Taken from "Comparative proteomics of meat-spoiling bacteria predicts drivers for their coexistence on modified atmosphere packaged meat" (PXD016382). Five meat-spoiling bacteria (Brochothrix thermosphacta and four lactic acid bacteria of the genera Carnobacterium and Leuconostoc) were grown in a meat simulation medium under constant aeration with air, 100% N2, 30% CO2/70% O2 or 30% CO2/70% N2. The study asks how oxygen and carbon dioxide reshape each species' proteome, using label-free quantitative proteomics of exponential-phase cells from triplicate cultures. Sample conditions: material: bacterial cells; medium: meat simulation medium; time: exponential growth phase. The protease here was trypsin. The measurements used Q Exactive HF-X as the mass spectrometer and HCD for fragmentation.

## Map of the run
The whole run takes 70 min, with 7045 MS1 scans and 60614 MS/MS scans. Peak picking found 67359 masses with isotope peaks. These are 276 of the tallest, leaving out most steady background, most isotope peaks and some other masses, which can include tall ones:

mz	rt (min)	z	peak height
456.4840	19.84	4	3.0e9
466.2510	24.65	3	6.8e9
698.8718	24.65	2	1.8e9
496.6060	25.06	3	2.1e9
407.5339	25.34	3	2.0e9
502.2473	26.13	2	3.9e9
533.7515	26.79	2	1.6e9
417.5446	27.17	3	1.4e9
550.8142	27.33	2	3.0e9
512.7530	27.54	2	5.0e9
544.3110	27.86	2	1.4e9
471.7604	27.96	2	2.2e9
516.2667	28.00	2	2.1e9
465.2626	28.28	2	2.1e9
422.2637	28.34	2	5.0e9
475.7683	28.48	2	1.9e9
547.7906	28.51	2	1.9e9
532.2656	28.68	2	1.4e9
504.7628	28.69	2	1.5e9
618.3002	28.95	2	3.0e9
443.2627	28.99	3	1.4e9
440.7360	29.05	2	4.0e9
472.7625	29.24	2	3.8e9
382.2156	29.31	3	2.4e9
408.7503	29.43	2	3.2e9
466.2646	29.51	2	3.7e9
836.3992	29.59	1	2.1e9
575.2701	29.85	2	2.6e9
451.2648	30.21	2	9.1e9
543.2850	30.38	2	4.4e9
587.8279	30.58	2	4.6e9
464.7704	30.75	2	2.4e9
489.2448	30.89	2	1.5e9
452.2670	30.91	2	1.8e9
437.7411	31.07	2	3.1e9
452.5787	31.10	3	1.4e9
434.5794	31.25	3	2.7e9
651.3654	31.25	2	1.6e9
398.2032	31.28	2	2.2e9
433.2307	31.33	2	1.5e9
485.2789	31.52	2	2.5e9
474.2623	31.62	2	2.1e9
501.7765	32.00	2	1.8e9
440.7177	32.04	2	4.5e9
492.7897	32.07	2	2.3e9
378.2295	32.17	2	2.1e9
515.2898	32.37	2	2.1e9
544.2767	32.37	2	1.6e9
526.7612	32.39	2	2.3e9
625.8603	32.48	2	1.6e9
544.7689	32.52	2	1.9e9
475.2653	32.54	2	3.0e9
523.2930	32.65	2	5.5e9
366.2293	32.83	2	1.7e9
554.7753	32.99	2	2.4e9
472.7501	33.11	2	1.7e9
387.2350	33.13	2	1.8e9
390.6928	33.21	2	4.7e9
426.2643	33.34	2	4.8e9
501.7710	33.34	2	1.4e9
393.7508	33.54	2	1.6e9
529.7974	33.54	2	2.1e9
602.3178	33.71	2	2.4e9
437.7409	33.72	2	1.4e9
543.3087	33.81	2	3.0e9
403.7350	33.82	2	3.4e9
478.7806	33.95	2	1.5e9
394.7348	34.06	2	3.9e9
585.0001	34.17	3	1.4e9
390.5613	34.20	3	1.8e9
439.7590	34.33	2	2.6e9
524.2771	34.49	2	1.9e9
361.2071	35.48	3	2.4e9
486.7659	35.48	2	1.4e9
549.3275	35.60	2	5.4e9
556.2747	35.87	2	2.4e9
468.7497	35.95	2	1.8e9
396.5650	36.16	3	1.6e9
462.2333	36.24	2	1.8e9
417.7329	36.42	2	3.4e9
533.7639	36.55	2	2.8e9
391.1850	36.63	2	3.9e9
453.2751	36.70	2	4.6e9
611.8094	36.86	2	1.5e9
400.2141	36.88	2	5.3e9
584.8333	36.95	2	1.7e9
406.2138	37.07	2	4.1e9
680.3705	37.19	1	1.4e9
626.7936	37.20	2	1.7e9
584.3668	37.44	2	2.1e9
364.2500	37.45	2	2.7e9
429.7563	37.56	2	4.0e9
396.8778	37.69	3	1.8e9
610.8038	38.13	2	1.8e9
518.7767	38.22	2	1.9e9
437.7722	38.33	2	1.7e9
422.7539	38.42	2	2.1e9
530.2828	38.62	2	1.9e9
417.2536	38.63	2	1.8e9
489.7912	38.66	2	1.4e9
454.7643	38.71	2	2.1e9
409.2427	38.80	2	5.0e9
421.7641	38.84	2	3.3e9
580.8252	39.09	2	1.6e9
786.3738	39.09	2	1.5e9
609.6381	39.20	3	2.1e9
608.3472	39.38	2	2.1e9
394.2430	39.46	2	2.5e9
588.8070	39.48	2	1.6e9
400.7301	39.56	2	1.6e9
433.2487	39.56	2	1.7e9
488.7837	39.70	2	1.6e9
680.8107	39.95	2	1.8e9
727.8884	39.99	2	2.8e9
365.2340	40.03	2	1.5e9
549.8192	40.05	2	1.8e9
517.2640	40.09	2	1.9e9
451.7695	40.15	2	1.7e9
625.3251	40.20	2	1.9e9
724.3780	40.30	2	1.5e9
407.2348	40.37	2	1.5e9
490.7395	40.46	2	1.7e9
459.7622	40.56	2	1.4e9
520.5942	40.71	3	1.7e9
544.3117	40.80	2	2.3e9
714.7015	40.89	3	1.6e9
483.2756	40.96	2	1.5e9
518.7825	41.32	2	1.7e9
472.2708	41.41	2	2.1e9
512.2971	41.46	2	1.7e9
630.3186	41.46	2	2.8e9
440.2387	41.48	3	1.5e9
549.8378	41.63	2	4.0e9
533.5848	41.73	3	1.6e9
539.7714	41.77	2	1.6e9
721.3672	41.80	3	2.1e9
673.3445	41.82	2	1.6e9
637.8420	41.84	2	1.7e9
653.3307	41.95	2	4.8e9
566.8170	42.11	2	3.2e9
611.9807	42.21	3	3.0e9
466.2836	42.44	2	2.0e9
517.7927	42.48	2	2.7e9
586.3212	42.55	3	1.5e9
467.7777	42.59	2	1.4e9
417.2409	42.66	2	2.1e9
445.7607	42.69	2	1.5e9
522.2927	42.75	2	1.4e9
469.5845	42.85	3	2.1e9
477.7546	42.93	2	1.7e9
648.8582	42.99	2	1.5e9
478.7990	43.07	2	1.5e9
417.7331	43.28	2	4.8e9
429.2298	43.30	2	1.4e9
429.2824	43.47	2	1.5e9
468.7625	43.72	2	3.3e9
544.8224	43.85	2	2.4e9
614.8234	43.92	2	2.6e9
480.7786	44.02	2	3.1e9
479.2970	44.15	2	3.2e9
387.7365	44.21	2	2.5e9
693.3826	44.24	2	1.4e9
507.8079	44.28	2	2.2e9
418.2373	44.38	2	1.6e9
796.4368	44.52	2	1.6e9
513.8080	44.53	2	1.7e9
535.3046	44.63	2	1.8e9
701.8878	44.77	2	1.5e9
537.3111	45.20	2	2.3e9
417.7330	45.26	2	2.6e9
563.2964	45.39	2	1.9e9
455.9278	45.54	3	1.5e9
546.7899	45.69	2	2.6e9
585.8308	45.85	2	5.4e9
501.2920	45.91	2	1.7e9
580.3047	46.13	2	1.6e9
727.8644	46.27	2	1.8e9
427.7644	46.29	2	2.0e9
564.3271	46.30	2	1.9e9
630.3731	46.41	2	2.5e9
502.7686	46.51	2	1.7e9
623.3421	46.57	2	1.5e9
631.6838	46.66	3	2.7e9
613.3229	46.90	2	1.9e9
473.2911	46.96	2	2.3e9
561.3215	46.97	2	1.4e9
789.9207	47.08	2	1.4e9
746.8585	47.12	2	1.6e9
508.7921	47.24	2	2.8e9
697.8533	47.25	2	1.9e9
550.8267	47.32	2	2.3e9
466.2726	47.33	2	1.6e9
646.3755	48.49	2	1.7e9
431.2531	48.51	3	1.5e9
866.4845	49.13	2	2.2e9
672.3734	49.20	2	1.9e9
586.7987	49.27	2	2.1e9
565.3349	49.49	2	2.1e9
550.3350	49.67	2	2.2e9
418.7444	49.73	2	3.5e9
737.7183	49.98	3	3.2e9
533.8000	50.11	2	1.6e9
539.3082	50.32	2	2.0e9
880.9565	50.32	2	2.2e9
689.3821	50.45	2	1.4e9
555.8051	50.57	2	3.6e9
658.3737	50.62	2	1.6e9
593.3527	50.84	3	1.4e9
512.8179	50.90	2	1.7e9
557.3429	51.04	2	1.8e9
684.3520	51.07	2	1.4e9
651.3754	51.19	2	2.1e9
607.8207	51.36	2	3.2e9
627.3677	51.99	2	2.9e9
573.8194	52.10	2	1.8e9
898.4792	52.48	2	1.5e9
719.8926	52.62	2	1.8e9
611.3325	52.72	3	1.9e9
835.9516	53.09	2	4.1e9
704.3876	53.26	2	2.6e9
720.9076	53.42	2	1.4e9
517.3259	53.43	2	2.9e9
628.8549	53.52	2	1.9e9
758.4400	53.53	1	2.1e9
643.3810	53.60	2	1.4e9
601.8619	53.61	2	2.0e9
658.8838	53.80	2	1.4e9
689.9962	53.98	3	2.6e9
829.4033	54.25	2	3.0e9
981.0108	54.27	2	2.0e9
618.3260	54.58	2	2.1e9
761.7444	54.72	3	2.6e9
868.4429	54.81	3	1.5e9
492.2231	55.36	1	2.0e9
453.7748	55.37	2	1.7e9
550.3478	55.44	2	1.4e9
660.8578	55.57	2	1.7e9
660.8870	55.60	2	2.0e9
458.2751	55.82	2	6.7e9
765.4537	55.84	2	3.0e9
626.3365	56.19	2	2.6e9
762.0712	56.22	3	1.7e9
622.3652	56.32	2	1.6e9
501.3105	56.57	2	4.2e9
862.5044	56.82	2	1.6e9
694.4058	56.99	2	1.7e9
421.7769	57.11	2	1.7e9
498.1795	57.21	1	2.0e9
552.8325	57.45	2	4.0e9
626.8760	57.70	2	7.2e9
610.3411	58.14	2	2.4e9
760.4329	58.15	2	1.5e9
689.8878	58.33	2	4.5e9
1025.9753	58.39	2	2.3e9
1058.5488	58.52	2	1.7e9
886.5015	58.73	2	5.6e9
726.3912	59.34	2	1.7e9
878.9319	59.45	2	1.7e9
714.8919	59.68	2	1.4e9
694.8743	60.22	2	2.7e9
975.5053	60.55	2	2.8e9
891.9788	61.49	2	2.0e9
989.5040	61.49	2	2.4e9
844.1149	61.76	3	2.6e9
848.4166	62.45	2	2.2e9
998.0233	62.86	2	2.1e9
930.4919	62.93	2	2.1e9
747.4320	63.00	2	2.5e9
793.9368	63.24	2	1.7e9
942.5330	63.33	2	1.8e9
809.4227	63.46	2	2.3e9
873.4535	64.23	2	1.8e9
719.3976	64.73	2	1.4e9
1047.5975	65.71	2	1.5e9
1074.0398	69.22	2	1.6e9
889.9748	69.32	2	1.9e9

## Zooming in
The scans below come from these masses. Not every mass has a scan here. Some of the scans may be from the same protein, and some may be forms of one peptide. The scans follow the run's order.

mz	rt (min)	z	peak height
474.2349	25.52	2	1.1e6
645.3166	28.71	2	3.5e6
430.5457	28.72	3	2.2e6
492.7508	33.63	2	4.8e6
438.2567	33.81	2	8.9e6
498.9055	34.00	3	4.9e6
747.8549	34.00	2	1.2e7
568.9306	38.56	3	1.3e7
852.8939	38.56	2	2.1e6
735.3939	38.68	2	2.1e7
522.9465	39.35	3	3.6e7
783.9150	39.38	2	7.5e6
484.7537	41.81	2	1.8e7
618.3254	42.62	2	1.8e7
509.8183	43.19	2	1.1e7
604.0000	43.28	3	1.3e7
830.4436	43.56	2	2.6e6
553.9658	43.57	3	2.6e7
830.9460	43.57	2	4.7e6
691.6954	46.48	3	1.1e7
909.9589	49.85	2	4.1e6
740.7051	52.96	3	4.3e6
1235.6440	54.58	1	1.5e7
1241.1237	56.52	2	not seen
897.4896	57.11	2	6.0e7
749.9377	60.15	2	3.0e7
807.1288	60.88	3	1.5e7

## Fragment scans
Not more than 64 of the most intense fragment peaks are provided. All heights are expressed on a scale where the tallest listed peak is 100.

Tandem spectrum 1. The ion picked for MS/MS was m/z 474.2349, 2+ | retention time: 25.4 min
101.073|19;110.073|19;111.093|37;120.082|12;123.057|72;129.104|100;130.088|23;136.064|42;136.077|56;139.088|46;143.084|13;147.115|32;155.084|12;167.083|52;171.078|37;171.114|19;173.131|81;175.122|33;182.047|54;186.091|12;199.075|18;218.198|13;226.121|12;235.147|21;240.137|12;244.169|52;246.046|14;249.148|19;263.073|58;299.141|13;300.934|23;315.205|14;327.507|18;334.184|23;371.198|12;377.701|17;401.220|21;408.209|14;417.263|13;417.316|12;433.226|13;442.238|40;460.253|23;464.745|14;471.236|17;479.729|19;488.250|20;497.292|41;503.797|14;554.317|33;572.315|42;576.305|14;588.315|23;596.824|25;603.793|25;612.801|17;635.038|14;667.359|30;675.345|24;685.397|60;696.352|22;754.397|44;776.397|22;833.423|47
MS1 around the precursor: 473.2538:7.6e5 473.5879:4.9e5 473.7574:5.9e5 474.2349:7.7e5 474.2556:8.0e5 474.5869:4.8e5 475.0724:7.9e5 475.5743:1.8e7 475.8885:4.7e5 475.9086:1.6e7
Assigned peaks:
mz,ion
147.12,y1
244.17,y2
315.21,y3
572.32,y5
685.40,y6
263.07,b2
129.10,y1-H2O
130.09,y1-NH3
408.21,y7-NH3^2+
199.08,b2-CH4SO
442.24,precursor-CH4SO^2+
101.07,Q immonium
Shortlist:
#1 DM[Oxidation]IEQAPK: confident, 99%
Protein: Cell division protein FtsK (C122C_1812, A0ABP2B2X2)

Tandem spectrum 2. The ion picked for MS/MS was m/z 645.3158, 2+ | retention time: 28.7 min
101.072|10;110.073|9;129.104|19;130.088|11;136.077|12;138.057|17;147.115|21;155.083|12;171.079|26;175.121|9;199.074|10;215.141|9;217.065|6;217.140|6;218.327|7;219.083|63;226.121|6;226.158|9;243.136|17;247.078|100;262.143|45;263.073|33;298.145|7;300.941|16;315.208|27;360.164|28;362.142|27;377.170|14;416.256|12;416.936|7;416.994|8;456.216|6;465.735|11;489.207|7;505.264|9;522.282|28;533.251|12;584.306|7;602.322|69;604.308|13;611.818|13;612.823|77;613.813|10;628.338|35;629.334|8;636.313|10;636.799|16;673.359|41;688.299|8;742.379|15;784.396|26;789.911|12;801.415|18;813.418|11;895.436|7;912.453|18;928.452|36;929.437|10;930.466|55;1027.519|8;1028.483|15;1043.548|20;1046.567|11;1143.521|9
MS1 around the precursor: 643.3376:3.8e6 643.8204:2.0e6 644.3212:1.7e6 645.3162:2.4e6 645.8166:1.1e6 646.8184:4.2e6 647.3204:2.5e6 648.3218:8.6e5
Assigned peaks:
mz,ion
147.12,y1
262.14,y2
377.17,y3
505.26,y4
602.32,y5
673.36,y6
801.42,y7
930.47,y8
465.74,y8^2+
1043.55,y9
522.28,y9^2+
247.08,b2
360.16,b3
489.21,b4
688.30,b6
1028.48,b9
1143.52,b10
129.10,y1-H2O
130.09,y1-NH3
584.31,y5-H2O
784.40,y7-NH3
912.45,y8-H2O
895.44,b8-H2O
219.08,a2
636.31,precursor-H2O^2+
636.80,precursor-NH3^2+
215.14,internal IE-CO
226.16,internal PK
243.14,internal IE
456.22,internal PKDD
101.07,Q immonium
Shortlist:
#1 DMIEQAPKDDK: confident, 99%
Protein: Cell division protein FtsK (C122C_1812, A0ABP2B2X2)

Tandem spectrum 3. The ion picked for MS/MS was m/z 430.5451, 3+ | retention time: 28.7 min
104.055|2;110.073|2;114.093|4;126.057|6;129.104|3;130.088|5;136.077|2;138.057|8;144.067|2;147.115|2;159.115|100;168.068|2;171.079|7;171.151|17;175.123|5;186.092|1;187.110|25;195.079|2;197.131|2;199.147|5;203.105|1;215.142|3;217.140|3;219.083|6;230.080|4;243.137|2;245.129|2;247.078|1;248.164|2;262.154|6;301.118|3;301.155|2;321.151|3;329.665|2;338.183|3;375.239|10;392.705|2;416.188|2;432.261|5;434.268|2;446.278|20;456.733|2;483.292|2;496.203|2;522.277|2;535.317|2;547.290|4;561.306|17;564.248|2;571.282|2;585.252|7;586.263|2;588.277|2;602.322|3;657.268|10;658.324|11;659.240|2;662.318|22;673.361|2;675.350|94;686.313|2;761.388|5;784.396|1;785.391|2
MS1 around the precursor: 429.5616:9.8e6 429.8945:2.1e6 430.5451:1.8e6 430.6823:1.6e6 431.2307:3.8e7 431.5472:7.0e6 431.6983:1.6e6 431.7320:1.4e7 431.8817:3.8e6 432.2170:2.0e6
Same neutral mass as scan 2, in a different charge state and at about the same time. Recurring here: scan 2's b2, y1, y5, y6 and y9^2+.
Assigned peaks:
mz,ion
147.12,y1
602.32,y5
673.36,y6
522.28,y9^2+
247.08,b2
129.10,y1-H2O
130.09,y1-NH3
784.40,y7-NH3
392.71,y7-NH3^2+
456.73,y8-H2O^2+
219.08,a2
104.06,M immonium
Shortlist:
#1 DMIEQAPKDDK: probable, 90%
Protein: Cell division protein FtsK (C122C_1812, A0ABP2B2X2)
Probably mixed in: SVNDALSR, charge 2, m/z 431.23; its peaks: y1 175.12, b2 187.11, y2 262.15, b3 301.16, y3 375.24, y4 446.28, y5 561.31, y6 675.35

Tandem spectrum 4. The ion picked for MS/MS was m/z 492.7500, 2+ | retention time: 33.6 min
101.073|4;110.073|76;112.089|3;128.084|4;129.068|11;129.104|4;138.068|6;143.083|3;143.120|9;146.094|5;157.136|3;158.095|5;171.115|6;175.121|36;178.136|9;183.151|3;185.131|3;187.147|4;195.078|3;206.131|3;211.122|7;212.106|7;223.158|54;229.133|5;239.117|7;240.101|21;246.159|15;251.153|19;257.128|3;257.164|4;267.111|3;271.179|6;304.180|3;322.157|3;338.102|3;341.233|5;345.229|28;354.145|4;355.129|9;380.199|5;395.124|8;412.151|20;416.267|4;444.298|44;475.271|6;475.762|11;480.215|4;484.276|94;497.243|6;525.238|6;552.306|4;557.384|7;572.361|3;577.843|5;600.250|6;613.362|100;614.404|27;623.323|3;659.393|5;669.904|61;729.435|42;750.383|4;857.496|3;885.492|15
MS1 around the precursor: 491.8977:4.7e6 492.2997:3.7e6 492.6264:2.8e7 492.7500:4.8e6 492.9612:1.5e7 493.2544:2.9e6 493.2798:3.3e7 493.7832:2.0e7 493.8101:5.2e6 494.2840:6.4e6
Assigned peaks:
mz,ion
175.12,y1
322.16,y2
600.25,y4
171.12,b2
158.10,y1-NH3
750.38,y6-CH4SO
143.12,a2
112.09,R-NH3 immonium
Shortlist:
#1 VATLYDM[Oxidation]R: probable, 90%
Protein: GNAT family acetyltransferase YjcF (C122C_1023, A0ABM9V4I0)

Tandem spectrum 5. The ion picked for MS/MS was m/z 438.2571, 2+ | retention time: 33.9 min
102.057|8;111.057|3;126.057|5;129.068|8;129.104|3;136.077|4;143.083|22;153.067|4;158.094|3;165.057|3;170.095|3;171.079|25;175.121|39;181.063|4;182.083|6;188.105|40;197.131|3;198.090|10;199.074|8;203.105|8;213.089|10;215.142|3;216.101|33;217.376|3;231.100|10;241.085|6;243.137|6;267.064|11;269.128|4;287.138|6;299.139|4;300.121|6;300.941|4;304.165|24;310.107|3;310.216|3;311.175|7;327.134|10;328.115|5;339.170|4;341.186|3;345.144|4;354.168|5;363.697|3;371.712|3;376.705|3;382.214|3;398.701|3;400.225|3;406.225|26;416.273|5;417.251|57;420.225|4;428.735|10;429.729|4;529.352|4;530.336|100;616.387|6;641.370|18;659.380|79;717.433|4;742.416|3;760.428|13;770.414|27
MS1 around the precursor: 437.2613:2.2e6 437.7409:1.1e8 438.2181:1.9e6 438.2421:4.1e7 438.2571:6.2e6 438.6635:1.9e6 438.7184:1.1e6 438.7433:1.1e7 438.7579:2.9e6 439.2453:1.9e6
Assigned peaks:
mz,ion
175.12,y1
529.35,y4
616.39,y5
717.43,y6
158.09,y1-NH3
429.73,precursor-NH3^2+
Shortlist:
#1 ASTSLLQR: probable, 90%
Protein: Cell division protein FtsK (C122C_1812, A0ABP2B2X2)

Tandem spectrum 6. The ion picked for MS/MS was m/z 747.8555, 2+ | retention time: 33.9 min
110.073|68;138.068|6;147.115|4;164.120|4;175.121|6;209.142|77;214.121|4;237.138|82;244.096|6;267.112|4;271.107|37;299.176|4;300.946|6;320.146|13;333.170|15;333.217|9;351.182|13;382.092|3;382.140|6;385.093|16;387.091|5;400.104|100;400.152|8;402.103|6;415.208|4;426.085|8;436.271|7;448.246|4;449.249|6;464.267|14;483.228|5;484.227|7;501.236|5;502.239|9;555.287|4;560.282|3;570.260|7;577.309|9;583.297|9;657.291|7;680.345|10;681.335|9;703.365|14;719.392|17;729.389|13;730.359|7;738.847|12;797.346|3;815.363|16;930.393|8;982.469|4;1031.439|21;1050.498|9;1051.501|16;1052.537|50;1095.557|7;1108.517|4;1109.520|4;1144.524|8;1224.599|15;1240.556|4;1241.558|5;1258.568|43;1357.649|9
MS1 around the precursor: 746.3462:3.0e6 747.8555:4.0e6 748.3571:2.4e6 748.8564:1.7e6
Assigned peaks:
mz,ion
271.11,y2
400.15,y3
570.26,y5
657.29,y6
815.36,y8
930.39,y9
1031.44,y10
1144.52,y11
1258.57,y12
1357.65,y13
237.14,b2
351.18,b3
464.27,b4
680.35,b6
982.47,b10
1095.56,b11
1224.60,b12
681.34,b13^2+
382.14,y3-H2O
797.35,y8-H2O
1240.56,y12-H2O
333.17,b3-H2O
483.23,b10-NH3^2+
209.14,a2
436.27,a4
738.85,precursor-H2O^2+
214.12,internal VN
267.11,internal EH
110.07,H immonium
1241.56,y12-H2O isotope
Shortlist:
#1 HVNITDGTSGIEHD: confident, 99%
Protein: Cell division protein FtsK (C122C_1812, A0ABP2B2X2)

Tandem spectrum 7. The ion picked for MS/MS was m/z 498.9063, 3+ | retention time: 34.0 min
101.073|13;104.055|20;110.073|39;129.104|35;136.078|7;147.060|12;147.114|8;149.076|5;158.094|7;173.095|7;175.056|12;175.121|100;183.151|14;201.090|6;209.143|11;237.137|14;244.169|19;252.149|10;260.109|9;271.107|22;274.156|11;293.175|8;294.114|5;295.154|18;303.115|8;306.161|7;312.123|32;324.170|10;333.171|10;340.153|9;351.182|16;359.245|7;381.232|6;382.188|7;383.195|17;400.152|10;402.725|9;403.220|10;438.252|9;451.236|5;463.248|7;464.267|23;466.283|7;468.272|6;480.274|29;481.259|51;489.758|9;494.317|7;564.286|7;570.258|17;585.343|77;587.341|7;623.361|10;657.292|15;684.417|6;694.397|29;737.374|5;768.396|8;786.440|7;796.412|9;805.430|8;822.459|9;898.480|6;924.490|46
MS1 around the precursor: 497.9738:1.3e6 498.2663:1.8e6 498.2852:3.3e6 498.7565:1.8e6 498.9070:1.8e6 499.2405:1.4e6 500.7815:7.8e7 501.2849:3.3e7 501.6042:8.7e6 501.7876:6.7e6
Same neutral mass as scan 6, in a different charge state and at about the same time. Recurring here: scan 6's b2, b3, b4, y2, y3, y5 and y6.
Assigned peaks:
mz,ion
271.11,y2
400.15,y3
570.26,y5
657.29,y6
237.14,b2
351.18,b3
464.27,b4
737.37,b7
333.17,b3-H2O
274.16,b5-H2O^2+
209.14,a2
110.07,H immonium
Shortlist:
#1 HVNITDGTSGIEHD: confident, 99%
Protein: Cell division protein FtsK (C122C_1812, A0ABP2B2X2)

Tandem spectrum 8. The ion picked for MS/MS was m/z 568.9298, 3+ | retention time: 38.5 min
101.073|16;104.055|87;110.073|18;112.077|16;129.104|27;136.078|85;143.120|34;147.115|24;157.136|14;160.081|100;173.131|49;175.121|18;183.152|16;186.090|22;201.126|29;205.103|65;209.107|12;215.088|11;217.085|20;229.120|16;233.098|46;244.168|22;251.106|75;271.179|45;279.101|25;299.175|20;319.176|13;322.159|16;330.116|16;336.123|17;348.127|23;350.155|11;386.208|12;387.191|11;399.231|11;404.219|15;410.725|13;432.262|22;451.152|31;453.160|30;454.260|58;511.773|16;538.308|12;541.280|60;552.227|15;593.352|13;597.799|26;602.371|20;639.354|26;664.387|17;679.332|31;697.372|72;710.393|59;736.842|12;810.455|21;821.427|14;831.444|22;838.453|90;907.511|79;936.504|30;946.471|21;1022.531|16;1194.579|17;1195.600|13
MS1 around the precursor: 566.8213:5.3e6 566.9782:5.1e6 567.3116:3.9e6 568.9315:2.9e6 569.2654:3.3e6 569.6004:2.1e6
Assigned peaks:
mz,ion
147.12,y1
404.22,y3
541.28,y4
697.37,y6
810.46,y7
907.51,y8
454.26,y8^2+
1022.53,y9
511.77,y9^2+
597.80,y11^2+
679.33,y12^2+
736.84,y13^2+
233.10,b2
348.13,b3
129.10,y1-H2O
386.21,y3-H2O
387.19,y3-NH3
215.09,b2-H2O
330.12,b3-H2O
205.10,a2
217.09,internal TD
251.11,internal DY-CO
279.10,internal DY
336.12,internal DYG
451.15,internal DYGD
101.07,Q immonium
104.06,M immonium
110.07,H immonium
136.08,Y immonium
Shortlist:
#1 MTDYGDDPLGVHQEK: confident, 99%
Protein: Cell division protein FtsK (C122C_1812, A0ABP2B2X2)

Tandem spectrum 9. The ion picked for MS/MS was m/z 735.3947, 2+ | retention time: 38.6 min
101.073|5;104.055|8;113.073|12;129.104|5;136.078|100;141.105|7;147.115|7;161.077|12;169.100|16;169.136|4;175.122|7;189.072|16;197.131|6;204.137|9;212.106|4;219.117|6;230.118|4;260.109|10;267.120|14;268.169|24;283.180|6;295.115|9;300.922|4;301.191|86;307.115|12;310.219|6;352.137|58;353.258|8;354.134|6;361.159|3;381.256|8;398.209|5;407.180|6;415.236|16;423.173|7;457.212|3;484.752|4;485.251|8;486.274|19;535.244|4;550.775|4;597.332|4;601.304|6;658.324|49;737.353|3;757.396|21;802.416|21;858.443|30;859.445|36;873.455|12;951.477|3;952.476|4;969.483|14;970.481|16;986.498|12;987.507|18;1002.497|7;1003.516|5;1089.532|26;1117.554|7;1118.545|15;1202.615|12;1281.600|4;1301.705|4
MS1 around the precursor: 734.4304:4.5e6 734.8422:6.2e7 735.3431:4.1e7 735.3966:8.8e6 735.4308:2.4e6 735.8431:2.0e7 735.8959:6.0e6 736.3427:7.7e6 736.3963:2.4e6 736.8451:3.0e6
Assigned peaks:
mz,ion
175.12,y1
802.42,y7
873.46,y8
1002.50,y9
1089.53,y10
1202.62,y11
169.10,b2
268.17,b3
381.26,b4
597.33,b6
141.11,a2
353.26,a4
101.07,Q immonium
Shortlist:
#1 APVISEAPQSVTDR: confident, 99%
Protein: Cell division protein FtsK (C122C_1812, A0ABP2B2X2)
Probably mixed in: GMYMQTVGDANPGK, charge 2, m/z 734.84; its peaks: y1 147.12, b2 189.07, y2 204.14, y3 301.19, b3 352.14, y4 415.24, y5 486.27, y6 601.30, y7 658.32, y8 757.40, y9 858.44, y10 986.50

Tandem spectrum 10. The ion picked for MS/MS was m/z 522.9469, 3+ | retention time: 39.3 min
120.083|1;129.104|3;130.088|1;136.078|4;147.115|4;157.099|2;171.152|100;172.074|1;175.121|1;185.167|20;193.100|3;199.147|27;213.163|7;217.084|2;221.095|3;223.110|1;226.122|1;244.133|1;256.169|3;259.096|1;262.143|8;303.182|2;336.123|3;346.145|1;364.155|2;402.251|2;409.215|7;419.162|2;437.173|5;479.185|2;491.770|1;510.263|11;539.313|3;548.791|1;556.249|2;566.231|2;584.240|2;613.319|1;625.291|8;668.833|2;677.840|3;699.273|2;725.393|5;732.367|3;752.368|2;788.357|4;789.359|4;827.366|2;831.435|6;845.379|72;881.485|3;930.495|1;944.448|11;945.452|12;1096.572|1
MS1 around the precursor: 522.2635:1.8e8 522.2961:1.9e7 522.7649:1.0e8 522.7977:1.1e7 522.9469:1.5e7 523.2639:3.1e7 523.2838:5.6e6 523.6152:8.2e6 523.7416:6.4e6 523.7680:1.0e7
Assigned peaks:
mz,ion
175.12,y1
303.18,y2
402.25,y3
539.31,y4
725.39,y5
881.49,y7
491.77,y8^2+
1096.57,y9
548.79,y9^2+
613.32,y10^2+
677.84,y11^2+
213.16,b2
668.83,y11-H2O^2+
185.17,a2
Shortlist:
#1 VIEENTGVWHVQR: probable, 90%
Protein: GNAT family acetyltransferase YjcF (C122C_1023, A0ABM9V4I0)
Probably mixed in: VVGYDTFDK, charge 2, m/z 522.26; its peaks: y1 147.12, b2 199.15, b3 256.17, y2 262.14, y3 409.22, y4 510.26, y5 625.29, y6 788.36, y7 845.38, y8 944.45

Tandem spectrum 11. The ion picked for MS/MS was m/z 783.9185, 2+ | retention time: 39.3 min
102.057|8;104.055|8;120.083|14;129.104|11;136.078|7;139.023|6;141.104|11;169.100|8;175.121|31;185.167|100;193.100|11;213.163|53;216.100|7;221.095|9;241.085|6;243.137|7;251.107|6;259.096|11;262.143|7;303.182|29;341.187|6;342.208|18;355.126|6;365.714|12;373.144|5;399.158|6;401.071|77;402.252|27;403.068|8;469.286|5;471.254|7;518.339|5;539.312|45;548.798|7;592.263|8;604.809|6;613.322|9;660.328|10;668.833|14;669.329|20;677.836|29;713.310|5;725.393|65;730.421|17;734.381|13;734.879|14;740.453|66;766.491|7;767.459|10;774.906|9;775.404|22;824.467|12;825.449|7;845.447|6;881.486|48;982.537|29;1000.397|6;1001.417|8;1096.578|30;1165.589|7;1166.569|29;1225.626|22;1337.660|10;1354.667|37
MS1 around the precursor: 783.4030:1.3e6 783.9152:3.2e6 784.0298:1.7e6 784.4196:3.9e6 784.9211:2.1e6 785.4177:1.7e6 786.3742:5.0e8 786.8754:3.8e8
Same neutral mass as scan 10, at another charge and at about the same time. Shared peaks include scan 10's y3, y4, y5, y7, y9, y9^2+, y10^2+ and y11^2+.
Assigned peaks:
mz,ion
175.12,y1
303.18,y2
402.25,y3
539.31,y4
725.39,y5
824.47,y6
881.49,y7
982.54,y8
1096.58,y9
548.80,y9^2+
1225.63,y10
613.32,y10^2+
1354.67,y11
677.84,y11^2+
734.38,y12^2+
213.16,b2
342.21,b3
471.25,b4
1165.59,b10
668.83,y11-H2O^2+
185.17,a2
774.91,precursor-H2O^2+
775.40,precursor-NH3^2+
216.10,internal NT
241.09,internal EE-H2O
243.14,internal IE
259.10,internal EE
102.06,E immonium
669.33,y11-H2O^2+ isotope
734.88,y12^2+ isotope
Shortlist:
#1 VIEENTGVWHVQR: confident, 99%
Protein: GNAT family acetyltransferase YjcF (C122C_1023, A0ABM9V4I0)

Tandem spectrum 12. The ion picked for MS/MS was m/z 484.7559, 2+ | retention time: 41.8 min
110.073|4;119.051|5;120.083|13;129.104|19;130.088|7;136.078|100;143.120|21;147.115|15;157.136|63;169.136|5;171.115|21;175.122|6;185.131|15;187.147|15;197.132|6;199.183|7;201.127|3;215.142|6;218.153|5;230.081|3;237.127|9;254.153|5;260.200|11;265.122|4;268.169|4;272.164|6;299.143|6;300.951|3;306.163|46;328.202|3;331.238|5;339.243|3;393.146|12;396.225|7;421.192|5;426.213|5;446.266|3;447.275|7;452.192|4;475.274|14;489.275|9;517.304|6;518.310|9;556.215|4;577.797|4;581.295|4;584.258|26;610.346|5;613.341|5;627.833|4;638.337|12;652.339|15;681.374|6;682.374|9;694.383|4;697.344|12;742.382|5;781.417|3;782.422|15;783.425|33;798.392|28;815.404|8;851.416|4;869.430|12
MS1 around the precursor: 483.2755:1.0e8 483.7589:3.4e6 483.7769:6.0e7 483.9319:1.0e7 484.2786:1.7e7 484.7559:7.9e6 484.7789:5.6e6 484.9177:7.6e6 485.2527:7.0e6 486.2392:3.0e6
Compared with scan 4, the neutral mass is about 15.99 Da lighter. Recurring here: that scan's b2 and y1. Shifted by that mass: that scan's y2 to 306.16, y4 to 584.26.
Assigned peaks:
mz,ion
175.12,y1
306.16,y2
421.19,y3
584.26,y4
697.34,y5
798.39,y6
869.43,y7
171.12,b2
272.16,b3
851.42,y7-H2O
426.21,y7-H2O^2+
254.15,b3-H2O
143.12,a2
187.15,internal TL-CO
197.13,internal TL-H2O
215.14,internal TL
136.08,Y immonium
Shortlist:
#1 VATLYDMR: confident, 99%
Protein: GNAT family acetyltransferase YjcF (C122C_1023, A0ABM9V4I0)
Probably mixed in: KAGAFYYYNDIK, charge 3, m/z 484.92; its peaks: y1 147.12, y2 260.20, b4 328.20, b5 475.27, y4 489.28, b6 638.34, y5 652.34, y6 815.40

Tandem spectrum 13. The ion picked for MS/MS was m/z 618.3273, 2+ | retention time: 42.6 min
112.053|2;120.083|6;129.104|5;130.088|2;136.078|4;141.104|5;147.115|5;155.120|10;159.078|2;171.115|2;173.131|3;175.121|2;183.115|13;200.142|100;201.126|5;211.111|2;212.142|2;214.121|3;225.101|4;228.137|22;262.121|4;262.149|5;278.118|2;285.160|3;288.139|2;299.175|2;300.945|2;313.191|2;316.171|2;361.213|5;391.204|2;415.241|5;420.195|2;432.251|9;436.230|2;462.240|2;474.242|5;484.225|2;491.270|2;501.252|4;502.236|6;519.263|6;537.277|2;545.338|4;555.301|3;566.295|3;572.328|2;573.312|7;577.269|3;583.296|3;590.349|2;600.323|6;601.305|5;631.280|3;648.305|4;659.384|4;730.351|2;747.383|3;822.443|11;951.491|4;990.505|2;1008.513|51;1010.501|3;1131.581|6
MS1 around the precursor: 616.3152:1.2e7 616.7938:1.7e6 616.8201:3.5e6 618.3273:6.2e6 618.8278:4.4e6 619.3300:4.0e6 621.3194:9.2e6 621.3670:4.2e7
Assigned peaks:
mz,ion
147.12,y1
361.21,y3
432.25,y4
545.34,y5
659.38,y6
822.44,y7
951.49,y8
1008.51,y9
228.14,b2
285.16,b3
577.27,b5
129.10,y1-H2O
130.09,y1-NH3
990.51,y9-H2O
211.11,b2-NH3
200.14,a2
171.12,internal IG
278.12,internal YN
299.18,internal NLA
391.20,internal YNL
462.24,internal YNLA
136.08,Y immonium
Shortlist:
#1 NIGEYNLAVDK: confident, 99%
Protein: Cell division protein FtsK (C122C_1812, A0ABP2B2X2)

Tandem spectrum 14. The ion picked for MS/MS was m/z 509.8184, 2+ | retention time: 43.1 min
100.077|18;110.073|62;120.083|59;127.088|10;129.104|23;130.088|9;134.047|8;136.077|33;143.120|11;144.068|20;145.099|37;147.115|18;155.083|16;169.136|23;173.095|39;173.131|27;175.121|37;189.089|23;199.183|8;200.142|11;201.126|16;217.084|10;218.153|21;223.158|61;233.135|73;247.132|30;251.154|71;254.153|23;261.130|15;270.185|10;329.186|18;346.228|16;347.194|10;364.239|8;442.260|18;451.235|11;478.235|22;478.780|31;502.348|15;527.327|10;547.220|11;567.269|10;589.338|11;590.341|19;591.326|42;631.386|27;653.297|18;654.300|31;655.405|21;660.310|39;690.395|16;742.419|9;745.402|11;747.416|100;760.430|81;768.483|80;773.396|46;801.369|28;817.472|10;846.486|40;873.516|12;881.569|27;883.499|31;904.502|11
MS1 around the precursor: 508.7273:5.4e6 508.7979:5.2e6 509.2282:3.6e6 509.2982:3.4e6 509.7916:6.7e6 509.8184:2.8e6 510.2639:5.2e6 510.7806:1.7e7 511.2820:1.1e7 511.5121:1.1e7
Assigned peaks:
mz,ion
175.12,y1
768.48,y7
881.57,y8
251.15,b2
364.24,b3
346.23,b3-H2O
223.16,a2
110.07,H immonium
Shortlist:
#1 HLLNVPLGR: probable, 95%
Protein: Cell division protein FtsK (C122C_1812, A0ABP2B2X2)
Probably mixed in: ATVGVLMEAK, charge 2, m/z 509.79; its peaks: y1 147.12, b2 173.10, y2 218.15, b4 329.19, y3 347.19, y5 591.33, y6 690.40, y7 747.42, y8 846.49

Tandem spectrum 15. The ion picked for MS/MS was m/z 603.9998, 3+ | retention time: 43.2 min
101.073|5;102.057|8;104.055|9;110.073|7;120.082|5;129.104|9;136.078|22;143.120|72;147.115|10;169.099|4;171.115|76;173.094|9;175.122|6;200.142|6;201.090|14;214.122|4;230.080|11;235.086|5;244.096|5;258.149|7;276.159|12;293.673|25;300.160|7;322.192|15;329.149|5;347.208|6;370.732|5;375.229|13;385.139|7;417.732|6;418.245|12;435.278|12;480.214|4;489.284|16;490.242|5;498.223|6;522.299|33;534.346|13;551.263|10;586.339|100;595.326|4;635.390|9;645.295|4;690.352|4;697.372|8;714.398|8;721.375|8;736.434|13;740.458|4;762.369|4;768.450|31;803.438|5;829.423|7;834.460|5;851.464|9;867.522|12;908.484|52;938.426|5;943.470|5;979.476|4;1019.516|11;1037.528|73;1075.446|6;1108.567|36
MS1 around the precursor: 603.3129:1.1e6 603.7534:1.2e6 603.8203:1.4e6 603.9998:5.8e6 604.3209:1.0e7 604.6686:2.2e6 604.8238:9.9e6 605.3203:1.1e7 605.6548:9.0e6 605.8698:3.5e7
Assigned peaks:
mz,ion
175.12,y1
347.21,y3
418.25,y4
489.28,y5
586.34,y6
293.67,y6^2+
714.40,y7
829.42,y8
943.47,y9
322.19,b3
435.28,b4
534.35,b5
768.45,b7
867.52,b8
697.37,y7-NH3
740.46,a7
329.15,internal VND
101.07,Q immonium
110.07,H immonium
136.08,Y immonium
Shortlist:
#1 ALHIVAYVNDQPAATAR: confident, 99%
Protein: GNAT family acetyltransferase YjcF (C122C_1023, A0ABM9V4I0)
Probably mixed in: VAEGDTIFVEK, charge 2, m/z 604.32; its peaks: y1 147.12, b2 171.12, y2 276.16, b3 300.16, y3 375.23, y4 522.30, y6 736.43, y7 851.46, y8 908.48, y9 1037.53, y10 1108.57

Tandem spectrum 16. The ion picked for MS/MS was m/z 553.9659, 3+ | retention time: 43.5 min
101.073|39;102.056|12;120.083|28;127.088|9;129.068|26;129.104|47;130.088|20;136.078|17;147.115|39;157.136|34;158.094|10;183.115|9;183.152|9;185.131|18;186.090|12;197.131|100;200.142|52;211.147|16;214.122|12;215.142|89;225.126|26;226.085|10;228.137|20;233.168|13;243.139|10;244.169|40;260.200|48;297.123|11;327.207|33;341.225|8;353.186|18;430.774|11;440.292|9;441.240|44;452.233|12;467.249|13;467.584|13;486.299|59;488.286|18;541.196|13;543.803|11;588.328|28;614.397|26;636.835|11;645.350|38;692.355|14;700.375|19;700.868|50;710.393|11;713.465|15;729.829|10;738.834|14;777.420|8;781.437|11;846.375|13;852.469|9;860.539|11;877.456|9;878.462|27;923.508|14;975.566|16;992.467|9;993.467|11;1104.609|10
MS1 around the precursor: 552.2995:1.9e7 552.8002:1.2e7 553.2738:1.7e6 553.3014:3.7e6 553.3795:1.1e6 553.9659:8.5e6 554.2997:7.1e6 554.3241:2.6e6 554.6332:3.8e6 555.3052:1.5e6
Assigned peaks:
mz,ion
147.12,y1
260.20,y2
486.30,y4
614.40,y5
713.47,y6
860.54,y7
430.77,y7^2+
975.57,y8
488.29,y8^2+
1104.61,y9
588.33,y10^2+
645.35,y11^2+
243.14,b2
129.10,y1-H2O
130.09,y1-NH3
543.80,y9-H2O^2+
636.84,y11-NH3^2+
700.38,y12-H2O^2+
700.87,y12-NH3^2+
225.13,b2-H2O
353.19,b3-H2O
102.06,a1
215.14,a2
158.09,internal NA-CO
186.09,internal NA
101.07,Q immonium
120.08,F immonium
Shortlist:
#1 EIQNAEDFVKPEIK: confident, 99%
Protein: Cell division protein FtsK (C122C_1812, A0ABP2B2X2)

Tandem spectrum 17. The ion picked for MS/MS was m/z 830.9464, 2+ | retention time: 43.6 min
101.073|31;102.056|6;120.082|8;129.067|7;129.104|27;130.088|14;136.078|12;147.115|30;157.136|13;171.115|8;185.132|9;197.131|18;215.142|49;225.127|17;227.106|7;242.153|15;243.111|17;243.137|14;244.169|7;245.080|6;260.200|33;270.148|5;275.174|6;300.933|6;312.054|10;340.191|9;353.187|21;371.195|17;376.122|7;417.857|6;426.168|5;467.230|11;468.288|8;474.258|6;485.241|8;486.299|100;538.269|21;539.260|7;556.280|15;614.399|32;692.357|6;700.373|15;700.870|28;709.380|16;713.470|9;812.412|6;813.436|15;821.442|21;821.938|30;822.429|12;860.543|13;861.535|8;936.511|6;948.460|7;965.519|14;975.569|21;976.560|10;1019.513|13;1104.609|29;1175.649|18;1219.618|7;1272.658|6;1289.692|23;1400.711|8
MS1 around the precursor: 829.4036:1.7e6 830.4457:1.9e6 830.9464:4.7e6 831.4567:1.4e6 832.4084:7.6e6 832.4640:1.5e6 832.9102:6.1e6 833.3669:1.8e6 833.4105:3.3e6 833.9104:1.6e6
Assigned peaks:
mz,ion
147.12,y1
260.20,y2
486.30,y4
614.40,y5
713.47,y6
860.54,y7
975.57,y8
1104.61,y9
1175.65,y10
1289.69,y11
709.38,y12^2+
243.14,b2
371.20,b3
485.24,b4
556.28,b5
129.10,y1-H2O
130.09,y1-NH3
468.29,y4-H2O
1272.66,y11-NH3
700.37,y12-H2O^2+
700.87,y12-NH3^2+
225.13,b2-H2O
353.19,b3-H2O
467.23,b4-H2O
538.27,b5-H2O
102.06,a1
215.14,a2
821.44,precursor-H2O^2+
821.94,precursor-NH3^2+
227.11,internal PE
242.15,internal IQ
243.11,internal QN
245.08,internal ED
340.19,internal PEI
101.07,Q immonium
120.08,F immonium
Shortlist:
#1 EIQNAEDFVKPEIK with an M+1 precursor: confident, 99%
Protein: Cell division protein FtsK (C122C_1812, A0ABP2B2X2)

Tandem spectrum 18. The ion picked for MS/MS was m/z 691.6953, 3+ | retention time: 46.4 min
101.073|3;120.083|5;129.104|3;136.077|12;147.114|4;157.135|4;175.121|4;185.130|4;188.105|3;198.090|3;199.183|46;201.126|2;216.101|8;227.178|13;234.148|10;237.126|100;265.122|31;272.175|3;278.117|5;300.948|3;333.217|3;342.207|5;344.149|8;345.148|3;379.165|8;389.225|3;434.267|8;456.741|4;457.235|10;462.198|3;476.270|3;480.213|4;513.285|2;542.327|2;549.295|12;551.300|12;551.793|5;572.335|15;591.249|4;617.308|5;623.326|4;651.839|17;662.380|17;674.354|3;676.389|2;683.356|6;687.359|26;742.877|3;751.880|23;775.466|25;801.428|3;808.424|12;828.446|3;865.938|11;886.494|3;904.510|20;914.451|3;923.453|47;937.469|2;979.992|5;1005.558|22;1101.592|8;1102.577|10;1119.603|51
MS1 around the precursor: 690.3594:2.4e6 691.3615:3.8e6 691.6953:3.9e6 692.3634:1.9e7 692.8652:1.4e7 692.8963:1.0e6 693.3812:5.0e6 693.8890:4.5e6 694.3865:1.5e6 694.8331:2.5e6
Assigned peaks:
mz,ion
175.12,y1
272.18,y2
572.34,y5
687.36,y6
456.74,y9^2+
513.29,y10^2+
623.33,y12^2+
651.84,y13^2+
751.88,y15^2+
808.42,y16^2+
865.94,y17^2+
923.45,y18^2+
979.99,y19^2+
227.18,b2
342.21,b3
457.24,b4
742.88,y15-H2O^2+
914.45,y18-H2O^2+
199.18,a2
278.12,internal GGY
344.15,internal IDD
136.08,Y immonium
Shortlist:
#1 LIDDLEAGGYIGPADGSRPR with an M+1 precursor: confident, 99%
Protein: Cell division protein FtsK (C122C_1812, A0ABP2B2X2)

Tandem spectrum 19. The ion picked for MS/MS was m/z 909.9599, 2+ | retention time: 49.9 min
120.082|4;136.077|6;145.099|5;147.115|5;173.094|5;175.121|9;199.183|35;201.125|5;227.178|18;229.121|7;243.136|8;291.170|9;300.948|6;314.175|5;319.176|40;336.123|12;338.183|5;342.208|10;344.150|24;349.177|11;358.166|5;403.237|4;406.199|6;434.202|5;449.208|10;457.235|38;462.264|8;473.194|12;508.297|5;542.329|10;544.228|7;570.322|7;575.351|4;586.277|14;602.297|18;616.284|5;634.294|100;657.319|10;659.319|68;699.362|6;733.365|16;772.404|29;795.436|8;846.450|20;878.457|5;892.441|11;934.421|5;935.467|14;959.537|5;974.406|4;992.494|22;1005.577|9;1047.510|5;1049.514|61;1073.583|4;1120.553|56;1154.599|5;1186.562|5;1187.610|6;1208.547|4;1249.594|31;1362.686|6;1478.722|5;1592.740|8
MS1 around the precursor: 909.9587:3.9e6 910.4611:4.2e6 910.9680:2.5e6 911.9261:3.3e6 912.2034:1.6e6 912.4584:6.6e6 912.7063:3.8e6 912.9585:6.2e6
Assigned peaks:
mz,ion
175.12,y1
319.18,y3
434.20,y4
602.30,y6
659.32,y7
772.40,y8
935.47,y9
992.49,y10
1049.51,y11
1120.55,y12
1249.59,y13
1362.69,y14
1592.74,y16
227.18,b2
342.21,b3
457.24,b4
570.32,b5
699.36,b6
1047.51,b10
199.18,a2
542.33,a5
201.13,internal ID-CO
229.12,internal ID
243.14,internal LE
314.18,internal LEA
344.15,internal IDD
358.17,internal DLE
473.19,internal DDLE
136.08,Y immonium
Shortlist:
#1 LIDDLEAGGYIGPADGSR: confident, 99%
Protein: Cell division protein FtsK (C122C_1812, A0ABP2B2X2)

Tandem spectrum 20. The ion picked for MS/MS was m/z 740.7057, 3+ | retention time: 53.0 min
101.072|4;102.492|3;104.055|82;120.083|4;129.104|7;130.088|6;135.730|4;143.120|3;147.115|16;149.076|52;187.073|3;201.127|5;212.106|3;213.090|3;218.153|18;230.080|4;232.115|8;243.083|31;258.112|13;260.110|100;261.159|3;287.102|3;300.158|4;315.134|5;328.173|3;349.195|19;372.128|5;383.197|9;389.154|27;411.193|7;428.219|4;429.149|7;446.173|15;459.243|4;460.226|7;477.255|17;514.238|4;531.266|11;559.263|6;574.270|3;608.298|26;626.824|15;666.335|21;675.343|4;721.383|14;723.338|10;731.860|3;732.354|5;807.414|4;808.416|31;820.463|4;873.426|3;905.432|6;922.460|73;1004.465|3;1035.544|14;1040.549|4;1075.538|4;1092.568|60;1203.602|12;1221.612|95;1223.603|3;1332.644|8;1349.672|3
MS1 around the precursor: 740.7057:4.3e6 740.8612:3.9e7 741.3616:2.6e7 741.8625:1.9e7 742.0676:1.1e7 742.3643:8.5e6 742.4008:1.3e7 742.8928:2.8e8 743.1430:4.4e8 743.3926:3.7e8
Assigned peaks:
mz,ion
147.12,y1
261.16,y2
807.41,y7
129.10,y1-H2O
130.09,y1-NH3
732.35,y6-H2O
101.07,Q immonium
120.08,F immonium
Shortlist:
#1 NGNGYTQEVSHLIGQDFVNK: possible, 40%
Protein: Cell division protein FtsK (C122C_1812, A0ABP2B2X2), if the peptide is right

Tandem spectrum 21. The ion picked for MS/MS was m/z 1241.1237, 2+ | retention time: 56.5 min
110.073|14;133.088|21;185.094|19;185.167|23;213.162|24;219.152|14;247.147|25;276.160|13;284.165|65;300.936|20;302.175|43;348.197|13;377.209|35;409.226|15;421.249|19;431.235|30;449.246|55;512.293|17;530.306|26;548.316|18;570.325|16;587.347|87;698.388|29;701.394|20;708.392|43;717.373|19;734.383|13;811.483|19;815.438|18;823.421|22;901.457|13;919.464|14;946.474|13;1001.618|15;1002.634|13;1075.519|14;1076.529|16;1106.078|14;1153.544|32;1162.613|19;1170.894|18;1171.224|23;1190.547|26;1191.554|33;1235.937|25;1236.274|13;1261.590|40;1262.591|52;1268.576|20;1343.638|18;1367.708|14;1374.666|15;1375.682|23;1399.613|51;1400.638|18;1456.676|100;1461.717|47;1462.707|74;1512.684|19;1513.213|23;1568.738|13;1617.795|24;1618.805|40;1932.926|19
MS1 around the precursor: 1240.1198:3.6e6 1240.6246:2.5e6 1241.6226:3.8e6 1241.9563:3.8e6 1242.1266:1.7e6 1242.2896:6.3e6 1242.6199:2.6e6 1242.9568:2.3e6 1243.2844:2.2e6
Assigned peaks:
mz,ion
276.16,y2
377.21,y3
587.35,y5
701.39,y6
815.44,y7
946.47,y8
1075.52,y9
1190.55,y10
1261.59,y11
1374.67,y12
1461.72,y13
1617.80,y15
302.18,b3
449.25,b4
548.32,b5
734.38,b7
919.46,b9
570.33,y5-NH3
185.09,b2-H2O
284.17,b3-H2O
431.24,b4-H2O
530.31,b5-H2O
901.46,b9-H2O
421.25,a4
348.20,internal TVF
1076.53,y9 isotope
1191.55,y10 isotope
1262.59,y11 isotope
1618.81,y15 isotope
Shortlist:
#1 TTVFVGEQGVSLADEMNNPLTEK with an M+2 precursor: confident, 99%
Protein: GNAT family acetyltransferase YjcF (C122C_1023, A0ABM9V4I0)

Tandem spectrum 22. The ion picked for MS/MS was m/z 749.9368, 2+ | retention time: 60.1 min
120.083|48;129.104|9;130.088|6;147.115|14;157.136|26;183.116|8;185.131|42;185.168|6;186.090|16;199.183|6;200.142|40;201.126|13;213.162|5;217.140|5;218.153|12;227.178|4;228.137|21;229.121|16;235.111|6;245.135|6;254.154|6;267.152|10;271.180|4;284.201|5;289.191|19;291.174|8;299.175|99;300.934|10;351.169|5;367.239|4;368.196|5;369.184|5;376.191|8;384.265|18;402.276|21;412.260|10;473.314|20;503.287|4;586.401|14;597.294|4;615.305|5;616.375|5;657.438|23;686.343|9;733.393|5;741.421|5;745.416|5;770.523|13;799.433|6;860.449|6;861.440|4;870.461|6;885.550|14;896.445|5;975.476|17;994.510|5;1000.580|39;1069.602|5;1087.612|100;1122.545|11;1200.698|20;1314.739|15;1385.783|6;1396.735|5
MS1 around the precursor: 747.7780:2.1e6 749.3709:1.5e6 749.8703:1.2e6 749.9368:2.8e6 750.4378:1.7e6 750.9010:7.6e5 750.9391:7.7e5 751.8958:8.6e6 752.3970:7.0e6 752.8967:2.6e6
Assigned peaks:
mz,ion
147.12,y1
218.15,y2
289.19,y3
402.28,y4
473.31,y5
586.40,y6
657.44,y7
770.52,y8
885.55,y9
1000.58,y10
1087.61,y11
1200.70,y12
1314.74,y13
1385.78,y14
185.13,b2
299.18,b3
412.26,b4
129.10,y1-H2O
130.09,y1-NH3
200.14,y2-H2O
201.13,y2-NH3
384.27,y4-H2O
1069.60,y11-H2O
597.29,b6-NH3
896.45,b9-NH3
157.14,a2
271.18,a3
741.42,precursor-NH3^2+
186.09,internal AN
228.14,internal NL
229.12,internal DL
Shortlist:
#1 IANLSDDLALALAAK: confident, 99%
Protein: Cell division protein FtsK (C122C_1812, A0ABP2B2X2)

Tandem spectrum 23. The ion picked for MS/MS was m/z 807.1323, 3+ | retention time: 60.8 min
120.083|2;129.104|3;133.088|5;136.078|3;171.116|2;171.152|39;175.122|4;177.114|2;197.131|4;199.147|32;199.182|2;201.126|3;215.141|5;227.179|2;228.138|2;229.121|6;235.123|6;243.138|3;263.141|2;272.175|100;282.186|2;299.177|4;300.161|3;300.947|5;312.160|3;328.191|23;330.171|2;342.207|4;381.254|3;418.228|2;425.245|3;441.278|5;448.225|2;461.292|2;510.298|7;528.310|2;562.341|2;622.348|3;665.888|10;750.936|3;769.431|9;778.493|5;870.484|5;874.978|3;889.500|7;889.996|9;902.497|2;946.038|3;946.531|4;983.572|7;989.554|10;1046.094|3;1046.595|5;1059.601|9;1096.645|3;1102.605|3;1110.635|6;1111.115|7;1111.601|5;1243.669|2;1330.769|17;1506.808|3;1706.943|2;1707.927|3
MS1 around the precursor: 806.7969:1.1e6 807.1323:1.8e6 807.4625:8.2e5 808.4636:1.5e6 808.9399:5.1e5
Assigned peaks:
mz,ion
175.12,y1
272.18,y2
769.43,y7
870.48,y8
983.57,y9
1096.65,y10
1330.77,y12
665.89,y12^2+
750.94,y14^2+
889.50,y16^2+
946.04,y17^2+
989.55,y18^2+
1046.09,y19^2+
199.15,b2
328.19,b3
441.28,b4
528.31,b5
510.30,b5-H2O
171.15,a2
171.12,internal GI
197.13,internal PV
199.18,internal LL-CO
201.13,internal LS
215.14,internal LT
227.18,internal LL
229.12,internal VE
235.12,internal PH
243.14,internal EL
312.16,internal ELS-H2O
330.17,internal ELS
342.21,internal VEL
448.23,internal IYNG
461.29,internal IPHL
562.34,internal PHLLT
136.08,Y immonium
890.00,y16^2+ isotope
1046.60,y19^2+ isotope
Shortlist:
#1 VVELSIYNGIPHLLTPVVSDPR with an M+1 precursor: confident, 98%
Protein: Cell division protein FtsK (C122C_1812, A0ABP2B2X2)

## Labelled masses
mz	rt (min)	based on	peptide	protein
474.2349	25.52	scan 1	DM[Oxidation]IEQAPK	Cell division protein FtsK (A0ABP2B2X2)
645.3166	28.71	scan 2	DMIEQAPKDDK	Cell division protein FtsK (A0ABP2B2X2)
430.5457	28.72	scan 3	DMIEQAPKDDK	Cell division protein FtsK (A0ABP2B2X2)
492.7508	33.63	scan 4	VATLYDM[Oxidation]R	GNAT family acetyltransferase YjcF (A0ABM9V4I0)
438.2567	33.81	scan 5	ASTSLLQR	Cell division protein FtsK (A0ABP2B2X2)
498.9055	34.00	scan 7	HVNITDGTSGIEHD	Cell division protein FtsK (A0ABP2B2X2)
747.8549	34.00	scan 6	HVNITDGTSGIEHD	Cell division protein FtsK (A0ABP2B2X2)
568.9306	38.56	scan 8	MTDYGDDPLGVHQEK	Cell division protein FtsK (A0ABP2B2X2)
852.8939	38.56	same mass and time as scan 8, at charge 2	MTDYGDDPLGVHQEK	Cell division protein FtsK (A0ABP2B2X2)
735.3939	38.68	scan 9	APVISEAPQSVTDR	Cell division protein FtsK (A0ABP2B2X2)
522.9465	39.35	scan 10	VIEENTGVWHVQR	GNAT family acetyltransferase YjcF (A0ABM9V4I0)
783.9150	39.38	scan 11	VIEENTGVWHVQR	GNAT family acetyltransferase YjcF (A0ABM9V4I0)
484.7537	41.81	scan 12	VATLYDMR	GNAT family acetyltransferase YjcF (A0ABM9V4I0)
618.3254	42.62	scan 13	NIGEYNLAVDK	Cell division protein FtsK (A0ABP2B2X2)
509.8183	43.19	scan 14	HLLNVPLGR	Cell division protein FtsK (A0ABP2B2X2)
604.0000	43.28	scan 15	ALHIVAYVNDQPAATAR	GNAT family acetyltransferase YjcF (A0ABM9V4I0)
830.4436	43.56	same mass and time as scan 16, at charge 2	EIQNAEDFVKPEIK	Cell division protein FtsK (A0ABP2B2X2)
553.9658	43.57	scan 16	EIQNAEDFVKPEIK	Cell division protein FtsK (A0ABP2B2X2)
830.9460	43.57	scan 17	EIQNAEDFVKPEIK with an M+1 precursor	Cell division protein FtsK (A0ABP2B2X2)
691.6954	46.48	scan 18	LIDDLEAGGYIGPADGSRPR with an M+1 precursor	Cell division protein FtsK (A0ABP2B2X2)
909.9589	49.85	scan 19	LIDDLEAGGYIGPADGSR	Cell division protein FtsK (A0ABP2B2X2)
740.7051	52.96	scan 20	NGNGYTQEVSHLIGQDFVNK (only a guess)	Cell division protein FtsK (A0ABP2B2X2), if the peptide is right
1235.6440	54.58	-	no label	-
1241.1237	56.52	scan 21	TTVFVGEQGVSLADEMNNPLTEK with an M+2 precursor	GNAT family acetyltransferase YjcF (A0ABM9V4I0)
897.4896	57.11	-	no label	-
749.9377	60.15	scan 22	IANLSDDLALALAAK	Cell division protein FtsK (A0ABP2B2X2)
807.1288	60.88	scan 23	VVELSIYNGIPHLLTPVVSDPR with an M+1 precursor	Cell division protein FtsK (A0ABP2B2X2)

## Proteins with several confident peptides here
- Scans 1, 2, 3, 5, 6, 7, 8, 9, 13, 14, 16, 17, 18, 19, 22 and 23: 13 peptides of Cell division protein FtsK (C122C_1812, A0ABP2B2X2). These scans cover residues 228-270, 382-396, 426-445, 501-522, 549-559, 745-752 and 764-797 of its 797 residues. Scan 20 may belong here too.
- Scans 4, 10, 11, 12, 15 and 21: 4 peptides of GNAT family acetyltransferase YjcF (C122C_1023, A0ABM9V4I0). These scans cover residues 23-45 and 47-84 of its 147 residues.